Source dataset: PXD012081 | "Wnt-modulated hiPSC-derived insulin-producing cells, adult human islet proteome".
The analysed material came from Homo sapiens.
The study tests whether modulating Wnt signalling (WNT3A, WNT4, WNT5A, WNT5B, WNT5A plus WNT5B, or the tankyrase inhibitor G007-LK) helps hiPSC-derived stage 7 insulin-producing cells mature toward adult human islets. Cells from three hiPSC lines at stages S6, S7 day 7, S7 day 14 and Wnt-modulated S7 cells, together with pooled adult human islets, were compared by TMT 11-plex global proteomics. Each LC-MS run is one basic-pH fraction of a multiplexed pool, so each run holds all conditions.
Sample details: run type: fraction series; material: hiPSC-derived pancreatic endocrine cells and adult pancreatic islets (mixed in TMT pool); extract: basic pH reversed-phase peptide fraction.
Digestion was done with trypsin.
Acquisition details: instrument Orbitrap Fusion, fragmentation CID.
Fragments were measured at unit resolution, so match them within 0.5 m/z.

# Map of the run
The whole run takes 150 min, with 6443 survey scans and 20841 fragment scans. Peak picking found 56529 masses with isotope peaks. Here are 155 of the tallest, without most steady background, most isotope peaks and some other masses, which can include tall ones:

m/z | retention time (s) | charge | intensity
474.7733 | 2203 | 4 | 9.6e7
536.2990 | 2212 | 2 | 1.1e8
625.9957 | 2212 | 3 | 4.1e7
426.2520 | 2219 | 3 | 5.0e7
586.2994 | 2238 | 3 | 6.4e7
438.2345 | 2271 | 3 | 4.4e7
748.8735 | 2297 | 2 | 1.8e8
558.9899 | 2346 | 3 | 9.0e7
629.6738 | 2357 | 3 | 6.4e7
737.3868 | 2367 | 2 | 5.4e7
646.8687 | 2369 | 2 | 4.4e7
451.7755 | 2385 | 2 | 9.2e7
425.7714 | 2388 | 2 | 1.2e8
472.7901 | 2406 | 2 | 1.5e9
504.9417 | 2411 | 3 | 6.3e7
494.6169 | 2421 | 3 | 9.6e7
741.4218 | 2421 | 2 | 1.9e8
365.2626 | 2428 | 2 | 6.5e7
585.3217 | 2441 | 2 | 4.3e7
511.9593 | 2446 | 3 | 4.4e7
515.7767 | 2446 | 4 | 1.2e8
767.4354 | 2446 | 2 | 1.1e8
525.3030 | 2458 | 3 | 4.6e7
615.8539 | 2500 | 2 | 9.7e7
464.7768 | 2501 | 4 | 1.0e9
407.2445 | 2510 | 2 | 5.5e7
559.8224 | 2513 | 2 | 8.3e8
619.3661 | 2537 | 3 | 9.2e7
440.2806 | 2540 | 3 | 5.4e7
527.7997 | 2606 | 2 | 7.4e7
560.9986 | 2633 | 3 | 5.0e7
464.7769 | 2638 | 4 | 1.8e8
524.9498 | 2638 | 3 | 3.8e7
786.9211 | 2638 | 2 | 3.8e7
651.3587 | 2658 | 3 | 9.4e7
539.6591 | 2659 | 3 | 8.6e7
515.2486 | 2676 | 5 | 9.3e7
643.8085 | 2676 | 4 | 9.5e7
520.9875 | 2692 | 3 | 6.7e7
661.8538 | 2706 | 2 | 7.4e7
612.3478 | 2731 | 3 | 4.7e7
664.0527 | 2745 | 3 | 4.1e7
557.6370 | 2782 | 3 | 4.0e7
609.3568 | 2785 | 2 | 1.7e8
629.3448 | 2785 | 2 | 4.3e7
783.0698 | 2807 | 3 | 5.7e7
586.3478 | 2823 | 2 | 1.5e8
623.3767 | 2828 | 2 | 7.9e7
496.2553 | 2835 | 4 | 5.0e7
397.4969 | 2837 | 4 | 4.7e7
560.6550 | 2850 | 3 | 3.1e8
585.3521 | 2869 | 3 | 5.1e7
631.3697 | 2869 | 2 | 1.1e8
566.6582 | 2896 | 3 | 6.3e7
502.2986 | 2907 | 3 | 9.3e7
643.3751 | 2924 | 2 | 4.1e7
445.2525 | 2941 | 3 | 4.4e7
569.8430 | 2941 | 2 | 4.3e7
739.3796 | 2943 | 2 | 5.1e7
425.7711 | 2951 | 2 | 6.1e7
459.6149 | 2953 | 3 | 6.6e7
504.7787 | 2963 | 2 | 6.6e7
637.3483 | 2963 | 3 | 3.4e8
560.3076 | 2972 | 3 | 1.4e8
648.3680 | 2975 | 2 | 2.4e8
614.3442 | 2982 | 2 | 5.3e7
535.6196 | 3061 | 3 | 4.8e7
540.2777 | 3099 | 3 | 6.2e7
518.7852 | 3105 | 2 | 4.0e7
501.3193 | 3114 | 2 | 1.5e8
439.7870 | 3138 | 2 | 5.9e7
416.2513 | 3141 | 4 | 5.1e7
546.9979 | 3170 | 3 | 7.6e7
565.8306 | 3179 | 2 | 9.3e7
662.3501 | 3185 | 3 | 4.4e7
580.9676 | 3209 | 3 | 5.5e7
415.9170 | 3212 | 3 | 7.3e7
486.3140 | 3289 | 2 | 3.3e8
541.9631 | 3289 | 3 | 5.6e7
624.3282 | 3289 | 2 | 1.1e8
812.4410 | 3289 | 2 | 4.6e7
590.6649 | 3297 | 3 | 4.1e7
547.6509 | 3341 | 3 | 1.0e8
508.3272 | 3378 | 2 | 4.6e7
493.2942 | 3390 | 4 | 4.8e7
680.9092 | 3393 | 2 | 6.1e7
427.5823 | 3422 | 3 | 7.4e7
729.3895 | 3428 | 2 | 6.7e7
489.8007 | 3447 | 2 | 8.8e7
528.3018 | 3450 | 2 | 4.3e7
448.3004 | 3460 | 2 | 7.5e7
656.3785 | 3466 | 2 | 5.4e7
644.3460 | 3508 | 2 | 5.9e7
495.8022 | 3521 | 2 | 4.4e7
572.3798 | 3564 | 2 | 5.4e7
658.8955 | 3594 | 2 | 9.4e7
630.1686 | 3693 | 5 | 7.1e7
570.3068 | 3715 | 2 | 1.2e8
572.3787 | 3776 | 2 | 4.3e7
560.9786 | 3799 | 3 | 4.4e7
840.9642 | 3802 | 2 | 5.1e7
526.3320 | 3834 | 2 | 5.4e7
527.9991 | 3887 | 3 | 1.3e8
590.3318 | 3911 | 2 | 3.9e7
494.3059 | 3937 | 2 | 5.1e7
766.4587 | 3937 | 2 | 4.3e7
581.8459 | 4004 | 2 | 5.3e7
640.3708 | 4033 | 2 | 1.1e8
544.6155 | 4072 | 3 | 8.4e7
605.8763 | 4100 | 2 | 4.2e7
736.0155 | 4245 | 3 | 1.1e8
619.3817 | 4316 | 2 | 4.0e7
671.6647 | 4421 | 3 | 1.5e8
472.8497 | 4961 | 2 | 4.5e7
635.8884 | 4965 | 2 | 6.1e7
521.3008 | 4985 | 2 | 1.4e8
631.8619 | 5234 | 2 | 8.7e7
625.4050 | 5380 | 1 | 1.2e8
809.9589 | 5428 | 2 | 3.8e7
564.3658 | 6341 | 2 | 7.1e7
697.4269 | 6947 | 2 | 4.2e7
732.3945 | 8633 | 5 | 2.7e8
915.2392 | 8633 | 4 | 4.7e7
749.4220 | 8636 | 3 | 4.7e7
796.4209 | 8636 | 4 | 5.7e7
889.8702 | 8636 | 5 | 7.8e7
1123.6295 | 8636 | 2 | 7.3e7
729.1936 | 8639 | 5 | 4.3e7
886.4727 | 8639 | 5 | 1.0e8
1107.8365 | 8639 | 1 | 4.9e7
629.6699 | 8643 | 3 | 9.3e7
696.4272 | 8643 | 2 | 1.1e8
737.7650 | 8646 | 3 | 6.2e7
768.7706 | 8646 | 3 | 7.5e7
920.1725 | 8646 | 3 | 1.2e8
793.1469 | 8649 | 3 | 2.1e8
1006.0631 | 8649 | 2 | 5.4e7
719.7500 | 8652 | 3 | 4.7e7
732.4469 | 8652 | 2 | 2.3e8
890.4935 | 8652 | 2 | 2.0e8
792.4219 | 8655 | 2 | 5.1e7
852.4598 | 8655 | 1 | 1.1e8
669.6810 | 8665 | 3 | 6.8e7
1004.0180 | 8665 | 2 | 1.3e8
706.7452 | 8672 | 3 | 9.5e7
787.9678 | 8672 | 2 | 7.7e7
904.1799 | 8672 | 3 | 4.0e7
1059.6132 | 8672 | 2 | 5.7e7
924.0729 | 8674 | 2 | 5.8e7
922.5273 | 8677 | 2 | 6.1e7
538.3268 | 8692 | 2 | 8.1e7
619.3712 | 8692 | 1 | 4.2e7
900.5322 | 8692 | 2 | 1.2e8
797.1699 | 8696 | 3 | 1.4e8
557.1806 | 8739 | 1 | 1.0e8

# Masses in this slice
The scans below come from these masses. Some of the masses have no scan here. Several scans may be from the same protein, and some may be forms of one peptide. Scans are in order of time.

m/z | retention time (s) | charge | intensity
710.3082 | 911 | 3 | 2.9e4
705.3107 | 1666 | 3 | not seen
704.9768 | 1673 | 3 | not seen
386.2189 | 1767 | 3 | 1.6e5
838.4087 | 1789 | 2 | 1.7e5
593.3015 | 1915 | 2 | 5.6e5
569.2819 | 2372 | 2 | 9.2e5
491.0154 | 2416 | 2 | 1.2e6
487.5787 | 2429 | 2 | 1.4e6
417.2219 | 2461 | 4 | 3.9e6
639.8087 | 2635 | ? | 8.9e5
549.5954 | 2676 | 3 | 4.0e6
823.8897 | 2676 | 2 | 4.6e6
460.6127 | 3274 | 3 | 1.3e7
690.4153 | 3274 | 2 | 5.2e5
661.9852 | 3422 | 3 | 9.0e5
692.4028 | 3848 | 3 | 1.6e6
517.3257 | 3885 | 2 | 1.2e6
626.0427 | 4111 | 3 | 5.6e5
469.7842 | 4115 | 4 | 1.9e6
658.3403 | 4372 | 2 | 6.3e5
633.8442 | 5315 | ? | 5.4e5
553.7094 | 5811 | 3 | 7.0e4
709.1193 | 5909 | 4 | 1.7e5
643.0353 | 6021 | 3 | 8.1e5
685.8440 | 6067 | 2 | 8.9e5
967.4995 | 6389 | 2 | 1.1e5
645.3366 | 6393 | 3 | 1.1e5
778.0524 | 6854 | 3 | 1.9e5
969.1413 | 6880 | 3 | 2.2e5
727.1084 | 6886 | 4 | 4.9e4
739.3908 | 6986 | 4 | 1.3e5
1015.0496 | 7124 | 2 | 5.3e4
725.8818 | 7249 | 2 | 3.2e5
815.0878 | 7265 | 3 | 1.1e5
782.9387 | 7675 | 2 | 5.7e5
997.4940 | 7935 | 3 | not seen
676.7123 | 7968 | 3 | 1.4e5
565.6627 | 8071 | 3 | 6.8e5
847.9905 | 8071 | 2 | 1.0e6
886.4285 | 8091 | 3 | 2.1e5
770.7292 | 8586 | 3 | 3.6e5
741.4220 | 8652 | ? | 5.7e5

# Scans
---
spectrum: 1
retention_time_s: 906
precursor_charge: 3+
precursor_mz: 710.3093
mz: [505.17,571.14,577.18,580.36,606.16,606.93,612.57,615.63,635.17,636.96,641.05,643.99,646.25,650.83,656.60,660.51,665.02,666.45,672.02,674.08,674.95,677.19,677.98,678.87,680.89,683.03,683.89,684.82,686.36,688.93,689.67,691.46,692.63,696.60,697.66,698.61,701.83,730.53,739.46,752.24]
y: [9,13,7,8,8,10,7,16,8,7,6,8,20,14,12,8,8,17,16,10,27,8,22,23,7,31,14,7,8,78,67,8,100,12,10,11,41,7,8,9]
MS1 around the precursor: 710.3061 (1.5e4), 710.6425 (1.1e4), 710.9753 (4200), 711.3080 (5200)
Peak labels: 688.93: y9^2 | 615.63: b8^2 | 505.17: y2 | 752.24: b4 | 580.36: b7^2 | 739.46: b10^2 or y4
Putative peptide: [+229.1629]-C[+57.0215]PQHC[+57.0215]C[+57.0215]SAC[+57.0215]SM[+15.9949]EK[+229.1629]
P(correct): 90%
Not ruled out: none close
From: Histone-lysine N-methyltransferase NSD3 (NSD3, Q9BZ95)

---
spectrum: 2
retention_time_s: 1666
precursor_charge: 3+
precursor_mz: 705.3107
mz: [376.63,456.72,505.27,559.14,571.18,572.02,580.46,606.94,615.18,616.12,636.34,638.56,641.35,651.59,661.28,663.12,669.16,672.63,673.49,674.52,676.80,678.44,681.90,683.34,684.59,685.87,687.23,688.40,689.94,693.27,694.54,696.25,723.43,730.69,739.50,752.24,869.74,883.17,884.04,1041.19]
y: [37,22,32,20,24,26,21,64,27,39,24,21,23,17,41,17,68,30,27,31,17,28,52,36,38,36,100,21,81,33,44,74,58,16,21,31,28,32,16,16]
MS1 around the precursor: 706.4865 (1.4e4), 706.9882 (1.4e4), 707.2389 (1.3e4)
Peak labels: 696.25: b9^2 | 723.43: y4 | 616.12: b8^2 | 376.63: b4^2 | 505.27: y2 | 883.17: y5 | 752.24: b4 | 869.74: b12^2 | 615.18: b3 | 636.34: y3 | 571.18: b7-H2O^2 | 456.72: b5^2 | 739.50: b10^2 | 580.46: b7^2 | 1041.19: y7 | 884.04: y5 13C | 730.69: b10-NH3^2 or b10-H2O^2
Putative peptide: [+229.1629]-C[+57.0215]PQHC[+57.0215]C[+57.0215]SAC[+57.0215]SMEK[+229.1629] isolated at M+1
P(correct): 99%
Not ruled out: none close
From: Histone-lysine N-methyltransferase NSD3 (NSD3, Q9BZ95)

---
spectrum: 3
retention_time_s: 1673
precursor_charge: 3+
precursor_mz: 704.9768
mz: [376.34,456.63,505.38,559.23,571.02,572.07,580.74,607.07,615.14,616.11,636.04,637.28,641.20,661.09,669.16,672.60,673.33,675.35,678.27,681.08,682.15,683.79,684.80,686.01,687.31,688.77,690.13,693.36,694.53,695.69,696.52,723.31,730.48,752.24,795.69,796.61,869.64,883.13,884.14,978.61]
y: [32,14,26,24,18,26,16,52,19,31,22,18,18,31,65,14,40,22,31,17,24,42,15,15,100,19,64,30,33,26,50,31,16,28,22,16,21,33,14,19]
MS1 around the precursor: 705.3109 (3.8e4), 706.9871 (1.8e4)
Compared with scan 1, this peptide measures about 16.00 Da lighter. Recurring here: scan 1's b4, b8^2 and y2. Moved by the same mass, divided by the ion's charge: that scan's y9^2 to 681.08.
Peak labels: 883.13: y5 | 376.34: y1 | 723.31: y4 | 616.11: b8^2 | 752.24: b4 | 505.38: y2 | 795.69: b11-H2O^2 | 636.04: y3 | 869.64: b12^2 | 615.14: b3 | 681.08: y9^2 | 456.63: b5^2 | 884.14: y5 13C
Putative peptide: [+229.1629]-C[+57.0215]PQHC[+57.0215]C[+57.0215]SAC[+57.0215]SMEK[+229.1629]
P(correct): 99%
Not ruled out: none close
From: Histone-lysine N-methyltransferase NSD3 (NSD3, Q9BZ95)

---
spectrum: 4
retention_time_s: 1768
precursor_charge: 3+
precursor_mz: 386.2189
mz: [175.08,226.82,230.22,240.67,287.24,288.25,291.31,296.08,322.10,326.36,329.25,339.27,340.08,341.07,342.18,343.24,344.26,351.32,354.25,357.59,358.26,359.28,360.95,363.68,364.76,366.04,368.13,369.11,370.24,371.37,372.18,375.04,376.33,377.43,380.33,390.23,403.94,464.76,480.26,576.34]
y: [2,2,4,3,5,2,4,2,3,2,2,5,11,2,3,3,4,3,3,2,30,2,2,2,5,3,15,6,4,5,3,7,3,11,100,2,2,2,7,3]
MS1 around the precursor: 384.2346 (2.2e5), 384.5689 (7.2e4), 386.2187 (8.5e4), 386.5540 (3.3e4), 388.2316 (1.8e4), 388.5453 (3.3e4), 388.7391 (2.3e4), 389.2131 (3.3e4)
Peak labels: 380.33: precursor-H2O^3 | 480.26: b2 | 339.27: y5^2 | 576.34: y4 | 175.08: y1
Putative peptide: [+229.1629]-LHTWQSR
P(correct): 90%
Not ruled out: none close
From: General transcription factor IIH subunit 1 (GTF2H1, P32780)

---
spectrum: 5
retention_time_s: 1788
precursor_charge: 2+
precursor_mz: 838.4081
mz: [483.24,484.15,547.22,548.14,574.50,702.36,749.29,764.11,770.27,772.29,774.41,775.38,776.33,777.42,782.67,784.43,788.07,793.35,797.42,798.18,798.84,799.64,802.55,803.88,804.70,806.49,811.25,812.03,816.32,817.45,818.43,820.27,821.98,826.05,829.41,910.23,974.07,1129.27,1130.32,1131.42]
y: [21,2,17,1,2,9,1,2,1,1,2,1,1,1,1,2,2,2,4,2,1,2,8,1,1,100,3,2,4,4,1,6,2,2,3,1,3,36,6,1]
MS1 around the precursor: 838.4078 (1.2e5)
Peak labels: 1129.27: b8 | 547.22: y4 | 702.36: b4 | 1130.32: b8 13C | 829.41: precursor-H2O^2 | 574.50: b3 | 548.14: y4 13C
Putative peptide: [+229.1629]-AC[+57.0215]LQPSQDPQM[+15.9949]R
P(correct): 90%
Not ruled out: none close
From: Dynein axonemal assembly factor 5 (DNAAF5, Q86Y56)

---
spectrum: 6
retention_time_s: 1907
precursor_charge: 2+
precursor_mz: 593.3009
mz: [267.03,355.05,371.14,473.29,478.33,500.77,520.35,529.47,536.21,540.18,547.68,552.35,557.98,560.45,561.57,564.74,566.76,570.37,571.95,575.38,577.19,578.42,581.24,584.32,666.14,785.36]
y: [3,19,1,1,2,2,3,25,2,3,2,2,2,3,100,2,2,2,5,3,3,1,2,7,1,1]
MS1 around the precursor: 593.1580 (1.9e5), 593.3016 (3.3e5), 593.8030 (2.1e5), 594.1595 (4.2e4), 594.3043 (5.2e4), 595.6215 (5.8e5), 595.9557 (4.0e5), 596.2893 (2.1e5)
Peak labels: 355.05: y6^2 | 584.32: precursor-H2O^2 | 575.38: b3 | 540.18: y4
Putative peptide: [+229.1629]-TM[+15.9949]PAAM[+15.9949]FR
P(correct): 90%
Not ruled out: none close
From: Amyloid-beta A4 precursor protein-binding family A member 2 (APBA2, Q99767)

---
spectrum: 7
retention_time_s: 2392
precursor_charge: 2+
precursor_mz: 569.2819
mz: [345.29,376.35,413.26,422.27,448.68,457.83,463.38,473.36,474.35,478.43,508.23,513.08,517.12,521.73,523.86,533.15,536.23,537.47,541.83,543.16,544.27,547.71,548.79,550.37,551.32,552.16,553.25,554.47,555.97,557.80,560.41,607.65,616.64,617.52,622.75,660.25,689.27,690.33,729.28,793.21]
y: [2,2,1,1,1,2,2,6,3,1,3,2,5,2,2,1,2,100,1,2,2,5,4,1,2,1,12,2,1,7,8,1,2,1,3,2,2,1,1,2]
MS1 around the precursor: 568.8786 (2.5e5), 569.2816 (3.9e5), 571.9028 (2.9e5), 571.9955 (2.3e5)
Peak labels: 560.41: precursor-H2O^2
Putative peptide: [+229.1629]-DWEM[+15.9949]VGR
P(correct): 90%
Not ruled out: none close
From: N-acetylgalactosamine-6-sulfatase (GALNS, P34059)

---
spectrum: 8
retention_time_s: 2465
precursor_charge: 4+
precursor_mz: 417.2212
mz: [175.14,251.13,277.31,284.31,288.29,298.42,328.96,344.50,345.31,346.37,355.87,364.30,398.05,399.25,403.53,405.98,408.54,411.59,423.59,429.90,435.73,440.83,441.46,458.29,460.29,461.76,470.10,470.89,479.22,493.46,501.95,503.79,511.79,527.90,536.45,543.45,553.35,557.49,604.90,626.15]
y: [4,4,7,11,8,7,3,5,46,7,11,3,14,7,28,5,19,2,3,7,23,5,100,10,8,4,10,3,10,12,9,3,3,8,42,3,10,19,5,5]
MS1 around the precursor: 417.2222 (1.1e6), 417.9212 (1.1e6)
Peak labels: 441.46: y10^3 | 345.31: b1 | 536.45: y8^2 | 557.49: b7^2 | 493.46: b6^2 | 355.87: b4^2 | 479.22: y7^2 | 553.35: y4 | 458.29: b2 | 288.29: y2 | 604.90: y9^2 | 175.14: y1
Putative peptide: [+229.1629]-DLHDQFQHQLR
P(correct): 99%
Not ruled out: none close
From: Vacuolar protein sorting-associated protein 11 homolog (VPS11, Q9H270)

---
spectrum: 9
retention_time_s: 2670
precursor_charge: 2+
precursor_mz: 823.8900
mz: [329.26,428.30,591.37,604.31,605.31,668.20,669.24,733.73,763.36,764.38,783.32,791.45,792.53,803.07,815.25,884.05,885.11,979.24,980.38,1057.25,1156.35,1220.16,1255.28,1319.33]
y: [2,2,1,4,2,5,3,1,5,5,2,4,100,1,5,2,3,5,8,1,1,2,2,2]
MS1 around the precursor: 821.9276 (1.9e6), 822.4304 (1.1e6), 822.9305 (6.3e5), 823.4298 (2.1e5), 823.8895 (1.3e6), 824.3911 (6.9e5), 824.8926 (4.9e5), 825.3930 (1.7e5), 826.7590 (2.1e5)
Peak labels: 763.36: b5 | 668.20: y5 | 329.26: b1 | 428.30: b2 | 783.32: y6 | 591.37: b3
Putative peptide: [+229.1629]-VVYGDTDSVM[+15.9949]C[+57.0215]R
P(correct): 90%
Not ruled out: none close
From: DNA polymerase delta catalytic subunit (POLD1, P28340)

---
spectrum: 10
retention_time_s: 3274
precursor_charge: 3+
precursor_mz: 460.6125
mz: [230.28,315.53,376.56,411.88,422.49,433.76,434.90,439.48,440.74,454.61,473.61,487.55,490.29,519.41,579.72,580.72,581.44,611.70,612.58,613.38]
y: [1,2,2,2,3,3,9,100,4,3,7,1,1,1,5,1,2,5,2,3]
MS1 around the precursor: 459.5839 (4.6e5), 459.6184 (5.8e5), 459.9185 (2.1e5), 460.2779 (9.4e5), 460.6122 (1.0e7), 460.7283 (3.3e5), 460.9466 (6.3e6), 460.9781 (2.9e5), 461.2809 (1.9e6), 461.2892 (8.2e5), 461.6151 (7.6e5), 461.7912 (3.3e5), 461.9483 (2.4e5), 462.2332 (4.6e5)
Peak labels: 473.61: y2 | 611.70: y3-H2O | 454.61: b5^2 | 612.58: y3-H2O 13C
Putative peptide: [+229.1629]-IM[+15.9949]FNRPK[+229.1629]
P(correct): 90%
Not ruled out: none close
From: Enoyl-CoA delta isomerase 2 (ECI2, O75521)

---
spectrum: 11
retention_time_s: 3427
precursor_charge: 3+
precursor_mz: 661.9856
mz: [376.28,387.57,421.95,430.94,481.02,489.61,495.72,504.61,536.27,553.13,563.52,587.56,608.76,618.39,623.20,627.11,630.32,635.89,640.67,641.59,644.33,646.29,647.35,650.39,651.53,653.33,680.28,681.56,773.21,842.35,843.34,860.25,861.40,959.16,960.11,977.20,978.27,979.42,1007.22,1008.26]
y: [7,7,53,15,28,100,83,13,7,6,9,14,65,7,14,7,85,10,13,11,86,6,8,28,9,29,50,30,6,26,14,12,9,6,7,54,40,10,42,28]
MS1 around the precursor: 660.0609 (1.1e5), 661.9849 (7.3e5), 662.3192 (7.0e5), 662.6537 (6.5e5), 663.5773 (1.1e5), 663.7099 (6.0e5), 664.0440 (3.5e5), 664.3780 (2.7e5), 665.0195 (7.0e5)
Peak labels: 489.61: y9^2 | 977.20: y9 | 680.28: y6 | 1007.22: b7 | 978.27: y9 13C | 681.56: b11^2 | 653.33: b10^2 | 1008.26: b7 13C | 842.35: b6-H2O | 843.34: b6-H2O 13C | 623.20: y5 | 860.25: b6 | 376.28: y3 | 536.27: y4 | 627.11: b4-H2O | 773.21: b5
Putative peptide: [+229.1629]-TGQEQSFPSLGSC[+57.0215]NSR
P(correct): 90%
Not ruled out: none close
From: tRNA (32-2'-O)-methyltransferase regulator THADA (THADA, Q6YHU6)

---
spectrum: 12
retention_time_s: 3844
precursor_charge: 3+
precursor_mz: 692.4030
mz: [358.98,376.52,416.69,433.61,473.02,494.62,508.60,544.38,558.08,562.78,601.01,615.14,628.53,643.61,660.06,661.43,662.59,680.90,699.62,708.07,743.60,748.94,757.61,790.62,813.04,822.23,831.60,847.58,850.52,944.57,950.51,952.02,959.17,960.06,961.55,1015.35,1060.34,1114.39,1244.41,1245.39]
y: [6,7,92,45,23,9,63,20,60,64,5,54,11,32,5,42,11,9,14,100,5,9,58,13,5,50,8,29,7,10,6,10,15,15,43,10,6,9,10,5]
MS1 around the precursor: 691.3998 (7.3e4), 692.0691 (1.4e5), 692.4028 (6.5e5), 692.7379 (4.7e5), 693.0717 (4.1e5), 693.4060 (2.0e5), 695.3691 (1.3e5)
Peak labels: 708.07: b9^2 | 416.69: b3^2 | 508.60: b5^2 | 558.08: b6^2 | 757.61: b10^2 | 615.14: b7^2 | 822.23: b11^2 | 433.61: y2 | 961.55: y7 | 661.43: y4 | 643.61: b8^2 | 847.58: y6 | 473.02: b4^2 or y7-NH3^2 | 544.38: y3-H2O | 790.62: y5 | 662.59: y4 13C | 944.57: b4 | 831.60: b3 | 850.52: b12^2 | 376.52: y1 | 358.98: b2^2 | 813.04: b11-H2O^2
Putative peptide: [+229.1629]-K[+229.1629]EDIAVNGEVEGK[+229.1629]
P(correct): 99%
Not ruled out: none close
From: Neurofilament medium polypeptide (NEFM, P07197)

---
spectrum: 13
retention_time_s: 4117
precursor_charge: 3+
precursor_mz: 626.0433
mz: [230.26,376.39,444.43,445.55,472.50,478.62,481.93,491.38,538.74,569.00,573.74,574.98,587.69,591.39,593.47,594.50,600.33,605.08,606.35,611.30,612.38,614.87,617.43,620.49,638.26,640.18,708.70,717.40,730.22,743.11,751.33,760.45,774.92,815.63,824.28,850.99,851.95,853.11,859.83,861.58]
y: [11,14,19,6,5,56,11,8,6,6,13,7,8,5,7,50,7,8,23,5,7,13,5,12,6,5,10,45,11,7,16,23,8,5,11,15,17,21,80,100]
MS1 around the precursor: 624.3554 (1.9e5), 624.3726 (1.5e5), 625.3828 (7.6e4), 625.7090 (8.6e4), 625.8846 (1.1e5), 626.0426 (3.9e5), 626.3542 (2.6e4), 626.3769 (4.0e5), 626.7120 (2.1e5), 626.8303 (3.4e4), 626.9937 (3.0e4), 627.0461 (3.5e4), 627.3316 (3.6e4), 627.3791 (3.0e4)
Peak labels: 478.62: y7^3 | 717.40: y7^2 | 444.43: b2 | 751.33: b8^2 | 376.39: y1 | 774.92: y8^2 | 587.69: b5^2
Putative peptide: [+229.1629]-VDK[+229.1629]WWGNRK[+229.1629]
P(correct): 99%
Not ruled out: none close
From: Large ribosomal subunit protein uL6 (RPL9, P32969)

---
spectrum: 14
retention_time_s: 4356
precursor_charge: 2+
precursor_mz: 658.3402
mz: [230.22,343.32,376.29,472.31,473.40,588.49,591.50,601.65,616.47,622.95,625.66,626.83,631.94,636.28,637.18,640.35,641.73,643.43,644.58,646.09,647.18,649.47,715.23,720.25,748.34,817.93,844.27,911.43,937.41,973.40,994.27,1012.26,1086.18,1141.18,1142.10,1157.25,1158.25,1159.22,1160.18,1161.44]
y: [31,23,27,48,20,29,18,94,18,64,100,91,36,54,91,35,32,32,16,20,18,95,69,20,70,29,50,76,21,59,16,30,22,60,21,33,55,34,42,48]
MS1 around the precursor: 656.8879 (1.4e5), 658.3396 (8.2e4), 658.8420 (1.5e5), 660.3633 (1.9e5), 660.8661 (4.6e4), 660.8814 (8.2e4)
Peak labels: 649.47: precursor-H2O^2 | 911.43: b5 | 748.34: b4 | 715.23: y5 | 973.40: y7 | 844.27: y6 | 472.31: b2 | 1012.26: b6 | 343.32: b1 | 473.40: b2 13C | 994.27: b6-H2O
Putative peptide: [+229.1629]-LEEFYTER
P(correct): 99%
Not ruled out: none close
From: Dedicator of cytokinesis protein 6 (DOCK6, Q96HP0)

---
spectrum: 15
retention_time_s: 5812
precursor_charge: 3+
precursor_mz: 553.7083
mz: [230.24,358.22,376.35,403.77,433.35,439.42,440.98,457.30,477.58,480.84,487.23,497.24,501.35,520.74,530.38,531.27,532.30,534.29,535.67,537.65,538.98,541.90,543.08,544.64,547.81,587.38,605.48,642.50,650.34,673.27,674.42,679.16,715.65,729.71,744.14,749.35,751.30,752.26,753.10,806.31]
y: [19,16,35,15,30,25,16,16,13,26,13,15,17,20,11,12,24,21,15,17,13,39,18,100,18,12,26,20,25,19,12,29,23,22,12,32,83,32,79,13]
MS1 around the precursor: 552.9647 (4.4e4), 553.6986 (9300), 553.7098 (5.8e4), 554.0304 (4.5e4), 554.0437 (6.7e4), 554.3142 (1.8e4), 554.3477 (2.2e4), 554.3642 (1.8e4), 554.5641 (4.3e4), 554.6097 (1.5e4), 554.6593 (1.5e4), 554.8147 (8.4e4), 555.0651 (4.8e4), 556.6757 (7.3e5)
Peak labels: 376.35: y1 | 480.84: y4^2 | 642.50: b8^2 | 547.81: precursor-H2O^3 | 487.23: b3 | 587.38: y6^2 | 530.38: y5^2
Putative peptide: [+229.1629]-SAVLVNLK[+229.1629]K[+229.1629]
P(correct): 90%
Not ruled out: none close
From: Roundabout homolog 2 (ROBO2, Q9HCK4)

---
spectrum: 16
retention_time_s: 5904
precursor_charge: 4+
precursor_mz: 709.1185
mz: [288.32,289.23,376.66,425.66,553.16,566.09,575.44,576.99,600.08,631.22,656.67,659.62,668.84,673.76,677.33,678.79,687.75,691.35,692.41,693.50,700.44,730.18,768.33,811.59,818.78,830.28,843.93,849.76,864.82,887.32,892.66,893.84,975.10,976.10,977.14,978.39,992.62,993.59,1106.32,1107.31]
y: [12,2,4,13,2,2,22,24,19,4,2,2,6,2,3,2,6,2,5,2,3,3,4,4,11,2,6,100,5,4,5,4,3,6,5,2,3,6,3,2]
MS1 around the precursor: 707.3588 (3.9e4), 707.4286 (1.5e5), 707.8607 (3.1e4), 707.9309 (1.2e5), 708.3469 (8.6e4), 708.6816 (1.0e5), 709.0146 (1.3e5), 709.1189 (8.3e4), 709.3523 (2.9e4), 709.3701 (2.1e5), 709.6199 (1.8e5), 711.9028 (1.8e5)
Peak labels: 849.76: b18^3 or b5 | 576.99: b11^3 | 600.08: b8^2 | 425.66: b5^2 | 288.32: y2 | 818.78: y12^2 | 864.82: b11^2
Putative peptide: [+229.1629]-GYRQDAYDGK[+229.1629]DYIALNEDLR
P(correct): 99%
Not ruled out: none close
From: HLA class I histocompatibility antigen, A alpha chain (HLA-A, P04439)

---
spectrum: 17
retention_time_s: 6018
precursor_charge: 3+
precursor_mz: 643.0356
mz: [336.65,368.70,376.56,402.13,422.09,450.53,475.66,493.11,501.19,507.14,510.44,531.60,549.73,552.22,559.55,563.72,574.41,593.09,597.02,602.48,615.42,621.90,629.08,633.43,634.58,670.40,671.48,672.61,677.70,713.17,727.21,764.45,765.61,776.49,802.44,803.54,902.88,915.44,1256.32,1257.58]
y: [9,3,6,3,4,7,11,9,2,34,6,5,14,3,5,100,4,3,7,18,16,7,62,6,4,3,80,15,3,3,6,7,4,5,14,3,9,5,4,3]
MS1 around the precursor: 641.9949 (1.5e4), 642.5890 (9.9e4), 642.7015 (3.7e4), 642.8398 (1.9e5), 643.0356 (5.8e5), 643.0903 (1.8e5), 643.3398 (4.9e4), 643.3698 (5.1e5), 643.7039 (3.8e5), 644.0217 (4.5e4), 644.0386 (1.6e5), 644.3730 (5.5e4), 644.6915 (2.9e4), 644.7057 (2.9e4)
Peak labels: 563.72: b8^2 | 671.48: y4 | 629.08: b9^2 | 507.14: b7^2 | 672.61: y4 13C | 802.44: y5 | 336.65: y4^2 | 727.21: b11^2 | 915.44: y6 | 574.41: y3 | 677.70: b10^2 | 803.54: y5 13C
Putative peptide: [+229.1629]-QAM[+15.9949]HEGLLMPVVK[+229.1629]
P(correct): 99%
Not ruled out: none close
From: DNA polymerase delta catalytic subunit (POLD1, P28340)

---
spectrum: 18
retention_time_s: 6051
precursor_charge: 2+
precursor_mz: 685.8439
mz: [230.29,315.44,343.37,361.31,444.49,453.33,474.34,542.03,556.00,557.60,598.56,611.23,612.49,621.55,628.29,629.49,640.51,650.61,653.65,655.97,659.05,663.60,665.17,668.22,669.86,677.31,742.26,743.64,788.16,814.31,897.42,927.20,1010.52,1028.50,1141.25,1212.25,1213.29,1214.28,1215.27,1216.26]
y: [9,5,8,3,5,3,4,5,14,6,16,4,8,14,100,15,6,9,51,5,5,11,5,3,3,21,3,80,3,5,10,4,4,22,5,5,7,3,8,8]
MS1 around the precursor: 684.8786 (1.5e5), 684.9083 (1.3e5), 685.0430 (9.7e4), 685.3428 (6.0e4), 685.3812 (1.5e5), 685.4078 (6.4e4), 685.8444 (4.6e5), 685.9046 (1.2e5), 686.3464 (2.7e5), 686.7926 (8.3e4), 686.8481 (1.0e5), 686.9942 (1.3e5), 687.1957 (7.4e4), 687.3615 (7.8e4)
Peak labels: no ion series assigned
Putative peptide: none found

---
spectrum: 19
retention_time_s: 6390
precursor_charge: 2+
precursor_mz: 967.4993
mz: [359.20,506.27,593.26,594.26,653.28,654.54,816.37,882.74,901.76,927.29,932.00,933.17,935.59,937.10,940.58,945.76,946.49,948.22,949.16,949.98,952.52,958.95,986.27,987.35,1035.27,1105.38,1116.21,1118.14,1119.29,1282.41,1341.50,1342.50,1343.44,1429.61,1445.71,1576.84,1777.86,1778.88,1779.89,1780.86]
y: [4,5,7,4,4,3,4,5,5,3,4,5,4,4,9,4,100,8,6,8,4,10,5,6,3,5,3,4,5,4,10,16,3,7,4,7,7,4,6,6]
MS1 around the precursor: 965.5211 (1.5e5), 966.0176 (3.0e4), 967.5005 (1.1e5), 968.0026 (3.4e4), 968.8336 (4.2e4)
Peak labels: 1341.50: y9 | 948.22: b6 | 593.26: b3 | 949.16: b6 13C | 987.35: b7-H2O | 506.27: b2 | 986.27: y6 | 816.37: y4 | 653.28: y3
Putative peptide: [+229.1629]-EFSPEEGLYYNK[+229.1629]
P(correct): 99%
Not ruled out: none close
From: Erythroid differentiation-related factor 1 (EDRF1, Q3B7T1)

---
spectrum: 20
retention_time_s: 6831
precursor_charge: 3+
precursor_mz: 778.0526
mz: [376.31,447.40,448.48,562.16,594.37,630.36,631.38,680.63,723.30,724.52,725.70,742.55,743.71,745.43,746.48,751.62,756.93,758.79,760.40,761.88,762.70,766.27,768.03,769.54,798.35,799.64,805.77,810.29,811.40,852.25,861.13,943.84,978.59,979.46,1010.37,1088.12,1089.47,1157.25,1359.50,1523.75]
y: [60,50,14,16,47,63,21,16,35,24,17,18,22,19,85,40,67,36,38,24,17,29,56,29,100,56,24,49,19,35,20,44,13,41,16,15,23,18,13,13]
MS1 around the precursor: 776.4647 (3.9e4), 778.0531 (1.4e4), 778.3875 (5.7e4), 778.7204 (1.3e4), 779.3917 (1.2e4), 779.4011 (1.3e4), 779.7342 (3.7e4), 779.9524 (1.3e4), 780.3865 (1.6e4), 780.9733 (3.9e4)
Peak labels: 798.35: b6 | 630.36: b4 | 376.31: y1 | 768.03: y11^2 | 447.40: y2 | 810.29: y5 | 594.37: y3 | 943.84: b15^2 | 723.30: y4 | 852.25: y13^2 | 761.88: b12^2 | 805.77: b13^2 | 631.38: b4 13C | 861.13: b14-H2O^2 | 811.40: y5 13C | 1010.37: b8 | 680.63: b11^2 | 448.48: y2 13C | 1359.50: b11
Putative peptide: [+229.1629]-LSAEPAPDFSDYSEM[+15.9949]AK[+229.1629]
P(correct): 99%
Not ruled out: none close
From: Reticulon-4 (RTN4, Q9NQC3)

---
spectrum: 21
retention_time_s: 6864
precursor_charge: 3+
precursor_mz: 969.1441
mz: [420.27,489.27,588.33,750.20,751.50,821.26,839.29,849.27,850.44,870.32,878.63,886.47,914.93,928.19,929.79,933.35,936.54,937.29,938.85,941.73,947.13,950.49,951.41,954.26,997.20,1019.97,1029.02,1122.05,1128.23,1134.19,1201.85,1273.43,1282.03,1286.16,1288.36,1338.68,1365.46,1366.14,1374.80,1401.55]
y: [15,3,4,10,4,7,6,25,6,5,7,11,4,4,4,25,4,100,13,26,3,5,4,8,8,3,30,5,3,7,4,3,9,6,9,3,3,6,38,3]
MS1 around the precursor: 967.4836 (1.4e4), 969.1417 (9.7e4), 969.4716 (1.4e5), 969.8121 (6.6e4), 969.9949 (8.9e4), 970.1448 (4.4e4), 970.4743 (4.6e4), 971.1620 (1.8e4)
Peak labels: 937.29: y5-NH3 | 1029.02: y16^2 | 849.27: b5 | 933.35: b15^2 | 420.27: y4^2 | 886.47: y13^2 | 750.20: b4 | 1288.36: y8 | 1282.03: y20^2 | 954.26: y5 | 1366.14: b20^2 | 850.44: b5 13C | 839.29: y4 | 1286.16: b19^2 | 1122.05: y18^2 | 929.79: y14^2 | 1201.85: y19^2 | 928.19: b6-H2O | 1019.97: y16-H2O^2 | 1401.55: y9
Putative peptide: [+229.1629]-LC[+57.0215]C[+57.0215]SVPTSPATTIC[+57.0215]SSDK[+229.1629]FC[+57.0215]R
P(correct): 99%
Not ruled out: none close

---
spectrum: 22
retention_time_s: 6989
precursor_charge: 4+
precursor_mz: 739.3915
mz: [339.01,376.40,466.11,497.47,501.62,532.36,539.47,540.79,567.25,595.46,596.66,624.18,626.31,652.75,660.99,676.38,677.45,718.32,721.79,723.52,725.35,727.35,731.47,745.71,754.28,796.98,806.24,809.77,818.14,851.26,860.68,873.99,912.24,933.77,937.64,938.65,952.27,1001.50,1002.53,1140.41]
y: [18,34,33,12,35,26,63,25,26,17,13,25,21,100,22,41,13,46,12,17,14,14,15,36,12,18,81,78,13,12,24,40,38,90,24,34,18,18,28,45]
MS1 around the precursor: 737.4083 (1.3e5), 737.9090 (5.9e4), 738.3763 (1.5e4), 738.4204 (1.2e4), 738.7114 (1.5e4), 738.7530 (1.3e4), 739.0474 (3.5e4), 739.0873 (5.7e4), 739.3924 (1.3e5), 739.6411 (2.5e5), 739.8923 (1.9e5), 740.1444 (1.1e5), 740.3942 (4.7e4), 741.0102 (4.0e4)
Peak labels: 652.75: b9^2 | 806.24: b17^3 | 809.77: b11^2 | 539.47: y2 | 1140.41: b16^2 | 676.38: y3 | 912.24: y13^2 | 745.71: b10^2 | 501.62: b5^2 | 376.40: y1 | 466.11: b4^2 | 567.25: b6^2 | 540.79: y6^2 | 624.18: b8^2 | 860.68: b18^3 | 1001.50: b5 | 339.01: y3^2 | 595.46: b7^2 | 677.45: y3 13C
Putative peptide: [+229.1629]-K[+229.1629]LTEAMGGGWQQEQFEHYK[+229.1629]
P(correct): 99%
Not ruled out: none close
From: Switch-associated protein 70 (SWAP70, Q9UH65)

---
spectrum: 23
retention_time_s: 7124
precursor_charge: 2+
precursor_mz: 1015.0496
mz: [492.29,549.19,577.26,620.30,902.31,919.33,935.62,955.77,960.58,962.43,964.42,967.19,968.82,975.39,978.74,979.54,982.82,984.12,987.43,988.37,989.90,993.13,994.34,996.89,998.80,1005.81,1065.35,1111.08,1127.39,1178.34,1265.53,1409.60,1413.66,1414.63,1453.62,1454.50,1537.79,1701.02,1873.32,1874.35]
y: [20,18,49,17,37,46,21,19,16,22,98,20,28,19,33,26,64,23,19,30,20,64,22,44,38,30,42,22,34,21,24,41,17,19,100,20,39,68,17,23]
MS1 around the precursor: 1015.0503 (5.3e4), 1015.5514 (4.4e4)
Peak labels: 964.42: b8 | 1701.02: y17 | 1065.35: y10 | 1409.60: y14 | 1537.79: y16 | 902.31: y9 | 1127.39: b9 | 1005.81: precursor-H2O^2 | 1265.53: y12 | 1178.34: y11 | 492.29: b2 | 549.19: b3 | 620.30: b4
Putative peptide: [+229.1629]-VYGAGSSLYGGTITINAR
P(correct): 90%
Not ruled out: none close
From: E3 ubiquitin-protein ligase BRE1A (RNF20, Q5VTR2)

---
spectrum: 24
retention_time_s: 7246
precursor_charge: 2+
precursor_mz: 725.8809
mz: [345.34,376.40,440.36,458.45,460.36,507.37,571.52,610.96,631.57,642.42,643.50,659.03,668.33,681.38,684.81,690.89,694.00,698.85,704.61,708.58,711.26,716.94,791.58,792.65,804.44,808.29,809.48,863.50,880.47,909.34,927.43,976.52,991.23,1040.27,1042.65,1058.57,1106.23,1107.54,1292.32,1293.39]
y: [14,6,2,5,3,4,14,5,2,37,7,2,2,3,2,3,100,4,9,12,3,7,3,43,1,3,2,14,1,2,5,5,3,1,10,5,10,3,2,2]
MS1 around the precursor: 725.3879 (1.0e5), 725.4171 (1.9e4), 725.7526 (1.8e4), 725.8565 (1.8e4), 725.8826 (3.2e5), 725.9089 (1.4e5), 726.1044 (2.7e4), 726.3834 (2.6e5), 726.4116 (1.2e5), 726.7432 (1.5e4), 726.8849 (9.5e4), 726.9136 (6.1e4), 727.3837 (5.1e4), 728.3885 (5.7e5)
Peak labels: no ion series assigned
Putative peptide: unidentified

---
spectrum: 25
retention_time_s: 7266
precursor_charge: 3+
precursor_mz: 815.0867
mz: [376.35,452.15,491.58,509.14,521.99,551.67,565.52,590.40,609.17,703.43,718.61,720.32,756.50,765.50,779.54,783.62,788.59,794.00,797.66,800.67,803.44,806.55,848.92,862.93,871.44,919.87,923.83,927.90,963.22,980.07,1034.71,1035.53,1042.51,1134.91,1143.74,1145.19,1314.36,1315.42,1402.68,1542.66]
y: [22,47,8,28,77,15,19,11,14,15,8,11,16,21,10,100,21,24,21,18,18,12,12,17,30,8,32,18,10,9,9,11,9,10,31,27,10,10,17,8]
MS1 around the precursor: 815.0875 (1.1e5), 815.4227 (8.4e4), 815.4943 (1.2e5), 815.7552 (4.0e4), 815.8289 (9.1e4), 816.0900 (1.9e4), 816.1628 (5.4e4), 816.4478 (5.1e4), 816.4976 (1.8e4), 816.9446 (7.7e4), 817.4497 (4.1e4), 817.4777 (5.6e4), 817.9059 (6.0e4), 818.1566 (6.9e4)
Peak labels: 452.15: b4^2 | 509.14: b5^2 | 565.52: b6^2 | 862.93: b11^2 | 703.43: y6-NH3 | 609.17: b7^2 | 720.32: y6 | 1134.91: b16^2 | 1314.36: y11 | 1315.42: y11 13C | 919.87: b12^2 or y16-H2O^2
Putative peptide: [+229.1629]-K[+229.1629]VTDNISSC[+57.0215]MENFNLGR
P(correct): 99%
Not ruled out: none close
From: tRNA (32-2'-O)-methyltransferase regulator THADA (THADA, Q6YHU6)

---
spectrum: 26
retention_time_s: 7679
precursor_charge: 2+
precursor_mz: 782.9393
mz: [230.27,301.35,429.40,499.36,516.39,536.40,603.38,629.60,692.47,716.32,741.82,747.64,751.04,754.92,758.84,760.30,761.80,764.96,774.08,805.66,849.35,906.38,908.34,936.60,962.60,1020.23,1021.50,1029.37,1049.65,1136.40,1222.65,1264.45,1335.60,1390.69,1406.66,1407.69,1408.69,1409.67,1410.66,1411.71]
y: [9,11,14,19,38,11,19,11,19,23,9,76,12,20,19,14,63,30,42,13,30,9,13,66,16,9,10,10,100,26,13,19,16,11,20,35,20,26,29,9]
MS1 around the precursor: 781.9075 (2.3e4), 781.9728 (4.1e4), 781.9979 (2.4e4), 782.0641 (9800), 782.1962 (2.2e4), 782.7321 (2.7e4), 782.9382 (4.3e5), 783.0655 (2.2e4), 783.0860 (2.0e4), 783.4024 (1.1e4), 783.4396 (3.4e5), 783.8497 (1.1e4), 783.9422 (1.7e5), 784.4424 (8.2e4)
Peak labels: 1049.65: y9 | 936.60: b7 | 774.08: precursor-H2O^2 | 516.39: y4 or b3 | 849.35: y7 | 716.32: b5 | 499.36: b3-NH3 or y4-NH3 | 603.38: b4 | 962.60: y8 | 429.40: b2 | 301.35: b1 | 629.60: y5 | 1390.69: b11
Putative peptide: [+229.1629]-AQSSLGYIPLMR
P(correct): 99%
Not ruled out: none close
From: Serine/threonine-protein kinase D2 (PRKD2, Q9BZL6)

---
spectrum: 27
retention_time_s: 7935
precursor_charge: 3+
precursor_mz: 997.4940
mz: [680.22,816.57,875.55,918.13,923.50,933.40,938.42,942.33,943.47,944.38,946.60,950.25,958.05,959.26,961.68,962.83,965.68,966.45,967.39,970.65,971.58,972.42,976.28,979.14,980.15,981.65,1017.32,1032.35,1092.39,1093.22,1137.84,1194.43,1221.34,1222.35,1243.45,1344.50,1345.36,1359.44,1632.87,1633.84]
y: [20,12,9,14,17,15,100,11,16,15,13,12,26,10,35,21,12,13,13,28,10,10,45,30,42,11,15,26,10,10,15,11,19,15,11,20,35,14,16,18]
Peak labels: 979.14: b7 | 958.05: y8 or b15-H2O^2 | 1344.50: b22^2 | 1221.34: b9 | 1222.35: b9 13C | 1137.84: b18^2 | 1017.32: b16^2 | 967.39: b15^2 | 950.25: y16^2 | 816.57: y14^2 | 1243.45: y11 | 1194.43: b19^2 | 1092.39: b8
Putative peptide: [+229.1629]-FAC[+57.0215]NGTVIEHPEYGEVIQ[+0.9840]LQGDQR
P(correct): 20%
Not ruled out: [+229.1629]-FAC[+57.0215]NGTVIEHPEYGEVIQLQ[+0.9840]GDQR, 10%; [+229.1629]-FAC[+57.0215]NGTVIEHPEYGEVIQLQGDQR isolated at M+1, 10%; [+229.1629]-FAC[+57.0215]NGTVIEHPEYGEVIQLQGDQ[+0.9840]R, 5%; another sequence or form, 55%
From: Eukaryotic translation initiation factor 1b (EIF1B, O60739) (or a close relative), if the peptide is right

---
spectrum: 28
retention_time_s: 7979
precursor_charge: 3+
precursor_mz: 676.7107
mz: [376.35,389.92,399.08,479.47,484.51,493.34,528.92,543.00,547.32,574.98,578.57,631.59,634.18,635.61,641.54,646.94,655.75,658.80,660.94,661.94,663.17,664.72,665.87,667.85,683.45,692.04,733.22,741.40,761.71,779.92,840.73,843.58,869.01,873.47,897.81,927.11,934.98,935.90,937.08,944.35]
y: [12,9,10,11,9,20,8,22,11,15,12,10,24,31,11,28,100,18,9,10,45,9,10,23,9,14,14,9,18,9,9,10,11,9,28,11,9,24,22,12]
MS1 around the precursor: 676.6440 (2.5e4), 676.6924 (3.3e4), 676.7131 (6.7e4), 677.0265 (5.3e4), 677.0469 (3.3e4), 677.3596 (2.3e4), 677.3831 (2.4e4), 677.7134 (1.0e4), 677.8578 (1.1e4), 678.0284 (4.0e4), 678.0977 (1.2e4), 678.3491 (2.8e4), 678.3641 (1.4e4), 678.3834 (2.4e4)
Peak labels: 635.61: b9^2 | 543.00: b7^2 | 493.34: b6^2 | 692.04: b10^2 | 578.57: b8^2 | 547.32: y5 | 873.47: y8 | 741.40: b11^2 or y7-H2O
Putative peptide: [+229.1629]-RDNC[+57.0215]PLVANLVTASLR
P(correct): 90%
Not ruled out: none close
From: DNA polymerase delta catalytic subunit (POLD1, P28340)

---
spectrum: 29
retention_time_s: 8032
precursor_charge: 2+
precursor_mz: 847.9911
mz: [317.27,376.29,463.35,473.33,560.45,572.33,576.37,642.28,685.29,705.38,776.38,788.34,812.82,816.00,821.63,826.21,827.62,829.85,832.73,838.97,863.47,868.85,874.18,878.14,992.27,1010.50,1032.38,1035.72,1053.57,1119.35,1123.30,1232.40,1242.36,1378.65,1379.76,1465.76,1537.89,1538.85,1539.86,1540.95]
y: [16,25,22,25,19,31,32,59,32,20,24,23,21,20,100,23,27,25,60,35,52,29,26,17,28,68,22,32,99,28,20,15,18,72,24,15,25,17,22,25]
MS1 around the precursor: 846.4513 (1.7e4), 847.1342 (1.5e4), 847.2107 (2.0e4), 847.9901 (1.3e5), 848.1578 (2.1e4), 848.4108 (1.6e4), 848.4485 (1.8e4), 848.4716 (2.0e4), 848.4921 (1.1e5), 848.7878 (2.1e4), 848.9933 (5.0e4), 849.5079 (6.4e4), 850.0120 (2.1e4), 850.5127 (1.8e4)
Peak labels: 1378.65: y11 | 1010.50: y7 | 832.73: b6 | 863.47: y6 | 838.97: precursor-H2O^2 | 576.37: y3 | 685.29: b5 | 572.33: b4 | 1119.35: b9 | 473.33: a3 | 376.29: y1 | 776.38: y5 | 1379.76: y11 13C | 463.35: y2 | 705.38: y4 | 317.27: b1 | 1232.40: b10
Putative peptide: [+229.1629]-SPSAIFSAELSK[+229.1629]
P(correct): 99%
Not ruled out: none close
From: Reticulon-4 (RTN4, Q9NQC3)

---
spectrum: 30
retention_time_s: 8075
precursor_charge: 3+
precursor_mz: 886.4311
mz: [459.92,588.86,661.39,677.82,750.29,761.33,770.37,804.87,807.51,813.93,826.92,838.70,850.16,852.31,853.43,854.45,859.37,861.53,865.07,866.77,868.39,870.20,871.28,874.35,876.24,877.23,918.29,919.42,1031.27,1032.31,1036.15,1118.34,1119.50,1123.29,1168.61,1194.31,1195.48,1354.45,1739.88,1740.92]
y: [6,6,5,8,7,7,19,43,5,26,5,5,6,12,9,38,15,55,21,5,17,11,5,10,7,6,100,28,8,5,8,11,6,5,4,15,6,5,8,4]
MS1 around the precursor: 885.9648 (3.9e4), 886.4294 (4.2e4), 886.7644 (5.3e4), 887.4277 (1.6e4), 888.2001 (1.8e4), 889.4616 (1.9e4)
Peak labels: 918.29: y8 | 861.53: b15-H2O^2 | 804.87: b14-H2O^2 | 919.42: y8 13C | 813.93: b14^2 | 770.37: b13^2 | 1194.31: b10 | 859.37: b7-NH3 | 870.20: b15^2 | 1118.34: y10 | 1031.27: y9 | 677.82: b11^2 | 1036.15: b8 | 750.29: y6 | 761.33: b13-H2O^2 | 876.24: b7 | 1195.48: b10 13C | 1119.50: y10 13C | 1123.29: b9 | 1032.31: y9 13C | 1354.45: b11 | 661.39: b4 | 1168.61: b21^2
Putative peptide: [+229.1629]-LFGNSGAC[+57.0215]SAC[+57.0215]GQSIPASELVM[+15.9949]R
P(correct): 90%
Not ruled out: none close
From: LIM domain transcription factor LMO4 (LMO4, P61968)

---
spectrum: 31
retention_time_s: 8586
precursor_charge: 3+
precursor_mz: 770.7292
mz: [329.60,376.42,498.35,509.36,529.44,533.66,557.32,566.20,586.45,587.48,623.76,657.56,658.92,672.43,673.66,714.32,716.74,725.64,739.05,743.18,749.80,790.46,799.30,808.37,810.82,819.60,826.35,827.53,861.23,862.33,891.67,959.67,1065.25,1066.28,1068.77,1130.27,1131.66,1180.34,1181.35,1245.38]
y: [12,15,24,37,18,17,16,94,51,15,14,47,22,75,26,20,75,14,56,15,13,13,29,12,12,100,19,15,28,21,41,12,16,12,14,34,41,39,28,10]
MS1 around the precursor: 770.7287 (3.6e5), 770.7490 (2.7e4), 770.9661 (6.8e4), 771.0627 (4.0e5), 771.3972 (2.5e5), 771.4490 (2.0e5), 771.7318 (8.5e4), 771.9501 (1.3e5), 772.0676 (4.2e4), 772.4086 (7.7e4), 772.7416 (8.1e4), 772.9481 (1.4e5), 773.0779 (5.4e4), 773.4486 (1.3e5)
Peak labels: 819.60: y16^2 | 566.20: y10^2 | 672.43: b4 | 586.45: y5 | 891.67: b16^2 | 1180.34: b10 | 1130.27: y10 | 799.30: b14^2 | 1181.35: b10 13C | 861.23: y7 | 658.92: y12^2 | 714.32: y6 | 826.35: b6 | 529.44: y4 | 743.18: y14^2 | 587.48: y5 13C | 623.76: y11^2 | 725.64: b13^2 | 1068.77: b19^2 | 810.82: y16-H2O^2 | 808.37: b6-H2O | 1245.38: y11
Putative peptide: [+229.1629]-ALEEPGPAADPTAFQGPWAR
P(correct): 90%
Not ruled out: none close
From: Dynein axonemal assembly factor 5 (DNAAF5, Q86Y56)

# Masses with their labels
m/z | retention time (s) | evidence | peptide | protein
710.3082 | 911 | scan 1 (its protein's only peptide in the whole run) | [+229.1629]-C[+57.0215]PQHC[+57.0215]C[+57.0215]SAC[+57.0215]SM[+15.9949]EK[+229.1629] | NSD3 (rests on one peptide)
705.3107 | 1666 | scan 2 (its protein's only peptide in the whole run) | [+229.1629]-C[+57.0215]PQHC[+57.0215]C[+57.0215]SAC[+57.0215]SMEK[+229.1629] isolated at M+1 | NSD3 (rests on one peptide)
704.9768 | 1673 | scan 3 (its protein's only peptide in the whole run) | [+229.1629]-C[+57.0215]PQHC[+57.0215]C[+57.0215]SAC[+57.0215]SMEK[+229.1629] | NSD3 (rests on one peptide)
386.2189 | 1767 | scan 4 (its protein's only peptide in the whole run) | [+229.1629]-LHTWQSR | GTF2H1 (rests on one peptide)
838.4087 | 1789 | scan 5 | [+229.1629]-AC[+57.0215]LQPSQDPQM[+15.9949]R | DNAAF5
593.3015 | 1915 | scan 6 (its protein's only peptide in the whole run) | [+229.1629]-TM[+15.9949]PAAM[+15.9949]FR | APBA2 (rests on one peptide)
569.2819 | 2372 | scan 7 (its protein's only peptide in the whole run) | [+229.1629]-DWEM[+15.9949]VGR | GALNS (rests on one peptide)
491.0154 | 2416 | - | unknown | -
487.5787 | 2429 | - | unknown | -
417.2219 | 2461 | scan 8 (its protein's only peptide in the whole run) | [+229.1629]-DLHDQFQHQLR | VPS11 (rests on one peptide)
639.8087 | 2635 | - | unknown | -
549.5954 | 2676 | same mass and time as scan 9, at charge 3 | [+229.1629]-VVYGDTDSVM[+15.9949]C[+57.0215]R | POLD1
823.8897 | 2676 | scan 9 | [+229.1629]-VVYGDTDSVM[+15.9949]C[+57.0215]R | POLD1
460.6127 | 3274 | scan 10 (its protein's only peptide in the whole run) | [+229.1629]-IM[+15.9949]FNRPK[+229.1629] | ECI2 (rests on one peptide)
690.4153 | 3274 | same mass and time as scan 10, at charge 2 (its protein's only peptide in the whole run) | [+229.1629]-IM[+15.9949]FNRPK[+229.1629] | ECI2 (rests on one peptide)
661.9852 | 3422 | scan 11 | [+229.1629]-TGQEQSFPSLGSC[+57.0215]NSR | THADA
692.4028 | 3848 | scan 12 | [+229.1629]-K[+229.1629]EDIAVNGEVEGK[+229.1629] | NEFM
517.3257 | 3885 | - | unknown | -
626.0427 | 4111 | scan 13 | [+229.1629]-VDK[+229.1629]WWGNRK[+229.1629] | RPL9
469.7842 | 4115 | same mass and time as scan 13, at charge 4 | [+229.1629]-VDK[+229.1629]WWGNRK[+229.1629] | RPL9
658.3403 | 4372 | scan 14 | [+229.1629]-LEEFYTER | DOCK6
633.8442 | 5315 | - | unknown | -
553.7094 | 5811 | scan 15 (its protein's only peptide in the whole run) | [+229.1629]-SAVLVNLK[+229.1629]K[+229.1629] | ROBO2 (rests on one peptide)
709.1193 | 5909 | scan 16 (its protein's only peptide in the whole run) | [+229.1629]-GYRQDAYDGK[+229.1629]DYIALNEDLR | HLA-A (rests on one peptide)
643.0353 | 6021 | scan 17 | [+229.1629]-QAM[+15.9949]HEGLLMPVVK[+229.1629] | POLD1
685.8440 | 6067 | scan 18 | unknown | -
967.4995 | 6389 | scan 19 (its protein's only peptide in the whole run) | [+229.1629]-EFSPEEGLYYNK[+229.1629] | EDRF1 (rests on one peptide)
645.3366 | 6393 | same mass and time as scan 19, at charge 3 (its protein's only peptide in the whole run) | [+229.1629]-EFSPEEGLYYNK[+229.1629] | EDRF1 (rests on one peptide)
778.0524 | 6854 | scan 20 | [+229.1629]-LSAEPAPDFSDYSEM[+15.9949]AK[+229.1629] | RTN4
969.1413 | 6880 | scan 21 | [+229.1629]-LC[+57.0215]C[+57.0215]SVPTSPATTIC[+57.0215]SSDK[+229.1629]FC[+57.0215]R | -
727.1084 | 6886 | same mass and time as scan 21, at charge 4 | [+229.1629]-LC[+57.0215]C[+57.0215]SVPTSPATTIC[+57.0215]SSDK[+229.1629]FC[+57.0215]R | -
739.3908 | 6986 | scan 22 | [+229.1629]-K[+229.1629]LTEAMGGGWQQEQFEHYK[+229.1629] | SWAP70
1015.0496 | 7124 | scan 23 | [+229.1629]-VYGAGSSLYGGTITINAR | RNF20
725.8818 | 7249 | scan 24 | unknown | -
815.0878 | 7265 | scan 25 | [+229.1629]-K[+229.1629]VTDNISSC[+57.0215]MENFNLGR | THADA
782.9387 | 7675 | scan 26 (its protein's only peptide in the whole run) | [+229.1629]-AQSSLGYIPLMR | PRKD2 (rests on one peptide)
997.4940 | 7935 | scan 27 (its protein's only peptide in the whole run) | [+229.1629]-FAC[+57.0215]NGTVIEHPEYGEVIQ[+0.9840]LQGDQR (only a guess) | EIF1B (or a close relative), if the peptide is right (rests on one peptide)
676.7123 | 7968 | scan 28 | [+229.1629]-RDNC[+57.0215]PLVANLVTASLR | POLD1
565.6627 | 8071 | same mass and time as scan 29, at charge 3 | [+229.1629]-SPSAIFSAELSK[+229.1629] | RTN4
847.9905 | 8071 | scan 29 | [+229.1629]-SPSAIFSAELSK[+229.1629] | RTN4
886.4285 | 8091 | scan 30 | [+229.1629]-LFGNSGAC[+57.0215]SAC[+57.0215]GQSIPASELVM[+15.9949]R | LMO4
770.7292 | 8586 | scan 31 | [+229.1629]-ALEEPGPAADPTAFQGPWAR | DNAAF5
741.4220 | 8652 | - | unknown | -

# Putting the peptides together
- Scans 5 and 31: 2 peptides of Dynein axonemal assembly factor 5 (DNAAF5, Q86Y56). These scans cover residues 56-75 and 611-622 of its 855 residues.
- Scans 9, 17 and 28: 3 peptides of DNA polymerase delta catalytic subunit (POLD1, P28340). These scans cover residues 562-574, 751-762 and 834-849 of its 1107 residues.
- Scans 11 and 25: 2 peptides of tRNA (32-2'-O)-methyltransferase regulator THADA (THADA, Q6YHU6). These scans cover residues 136-152 and 576-591 of its 1953 residues.
- Scans 20 and 29: 2 peptides of Reticulon-4 (RTN4, Q9NQC3). These scans cover residues 707-723 and 991-1002 of its 1192 residues.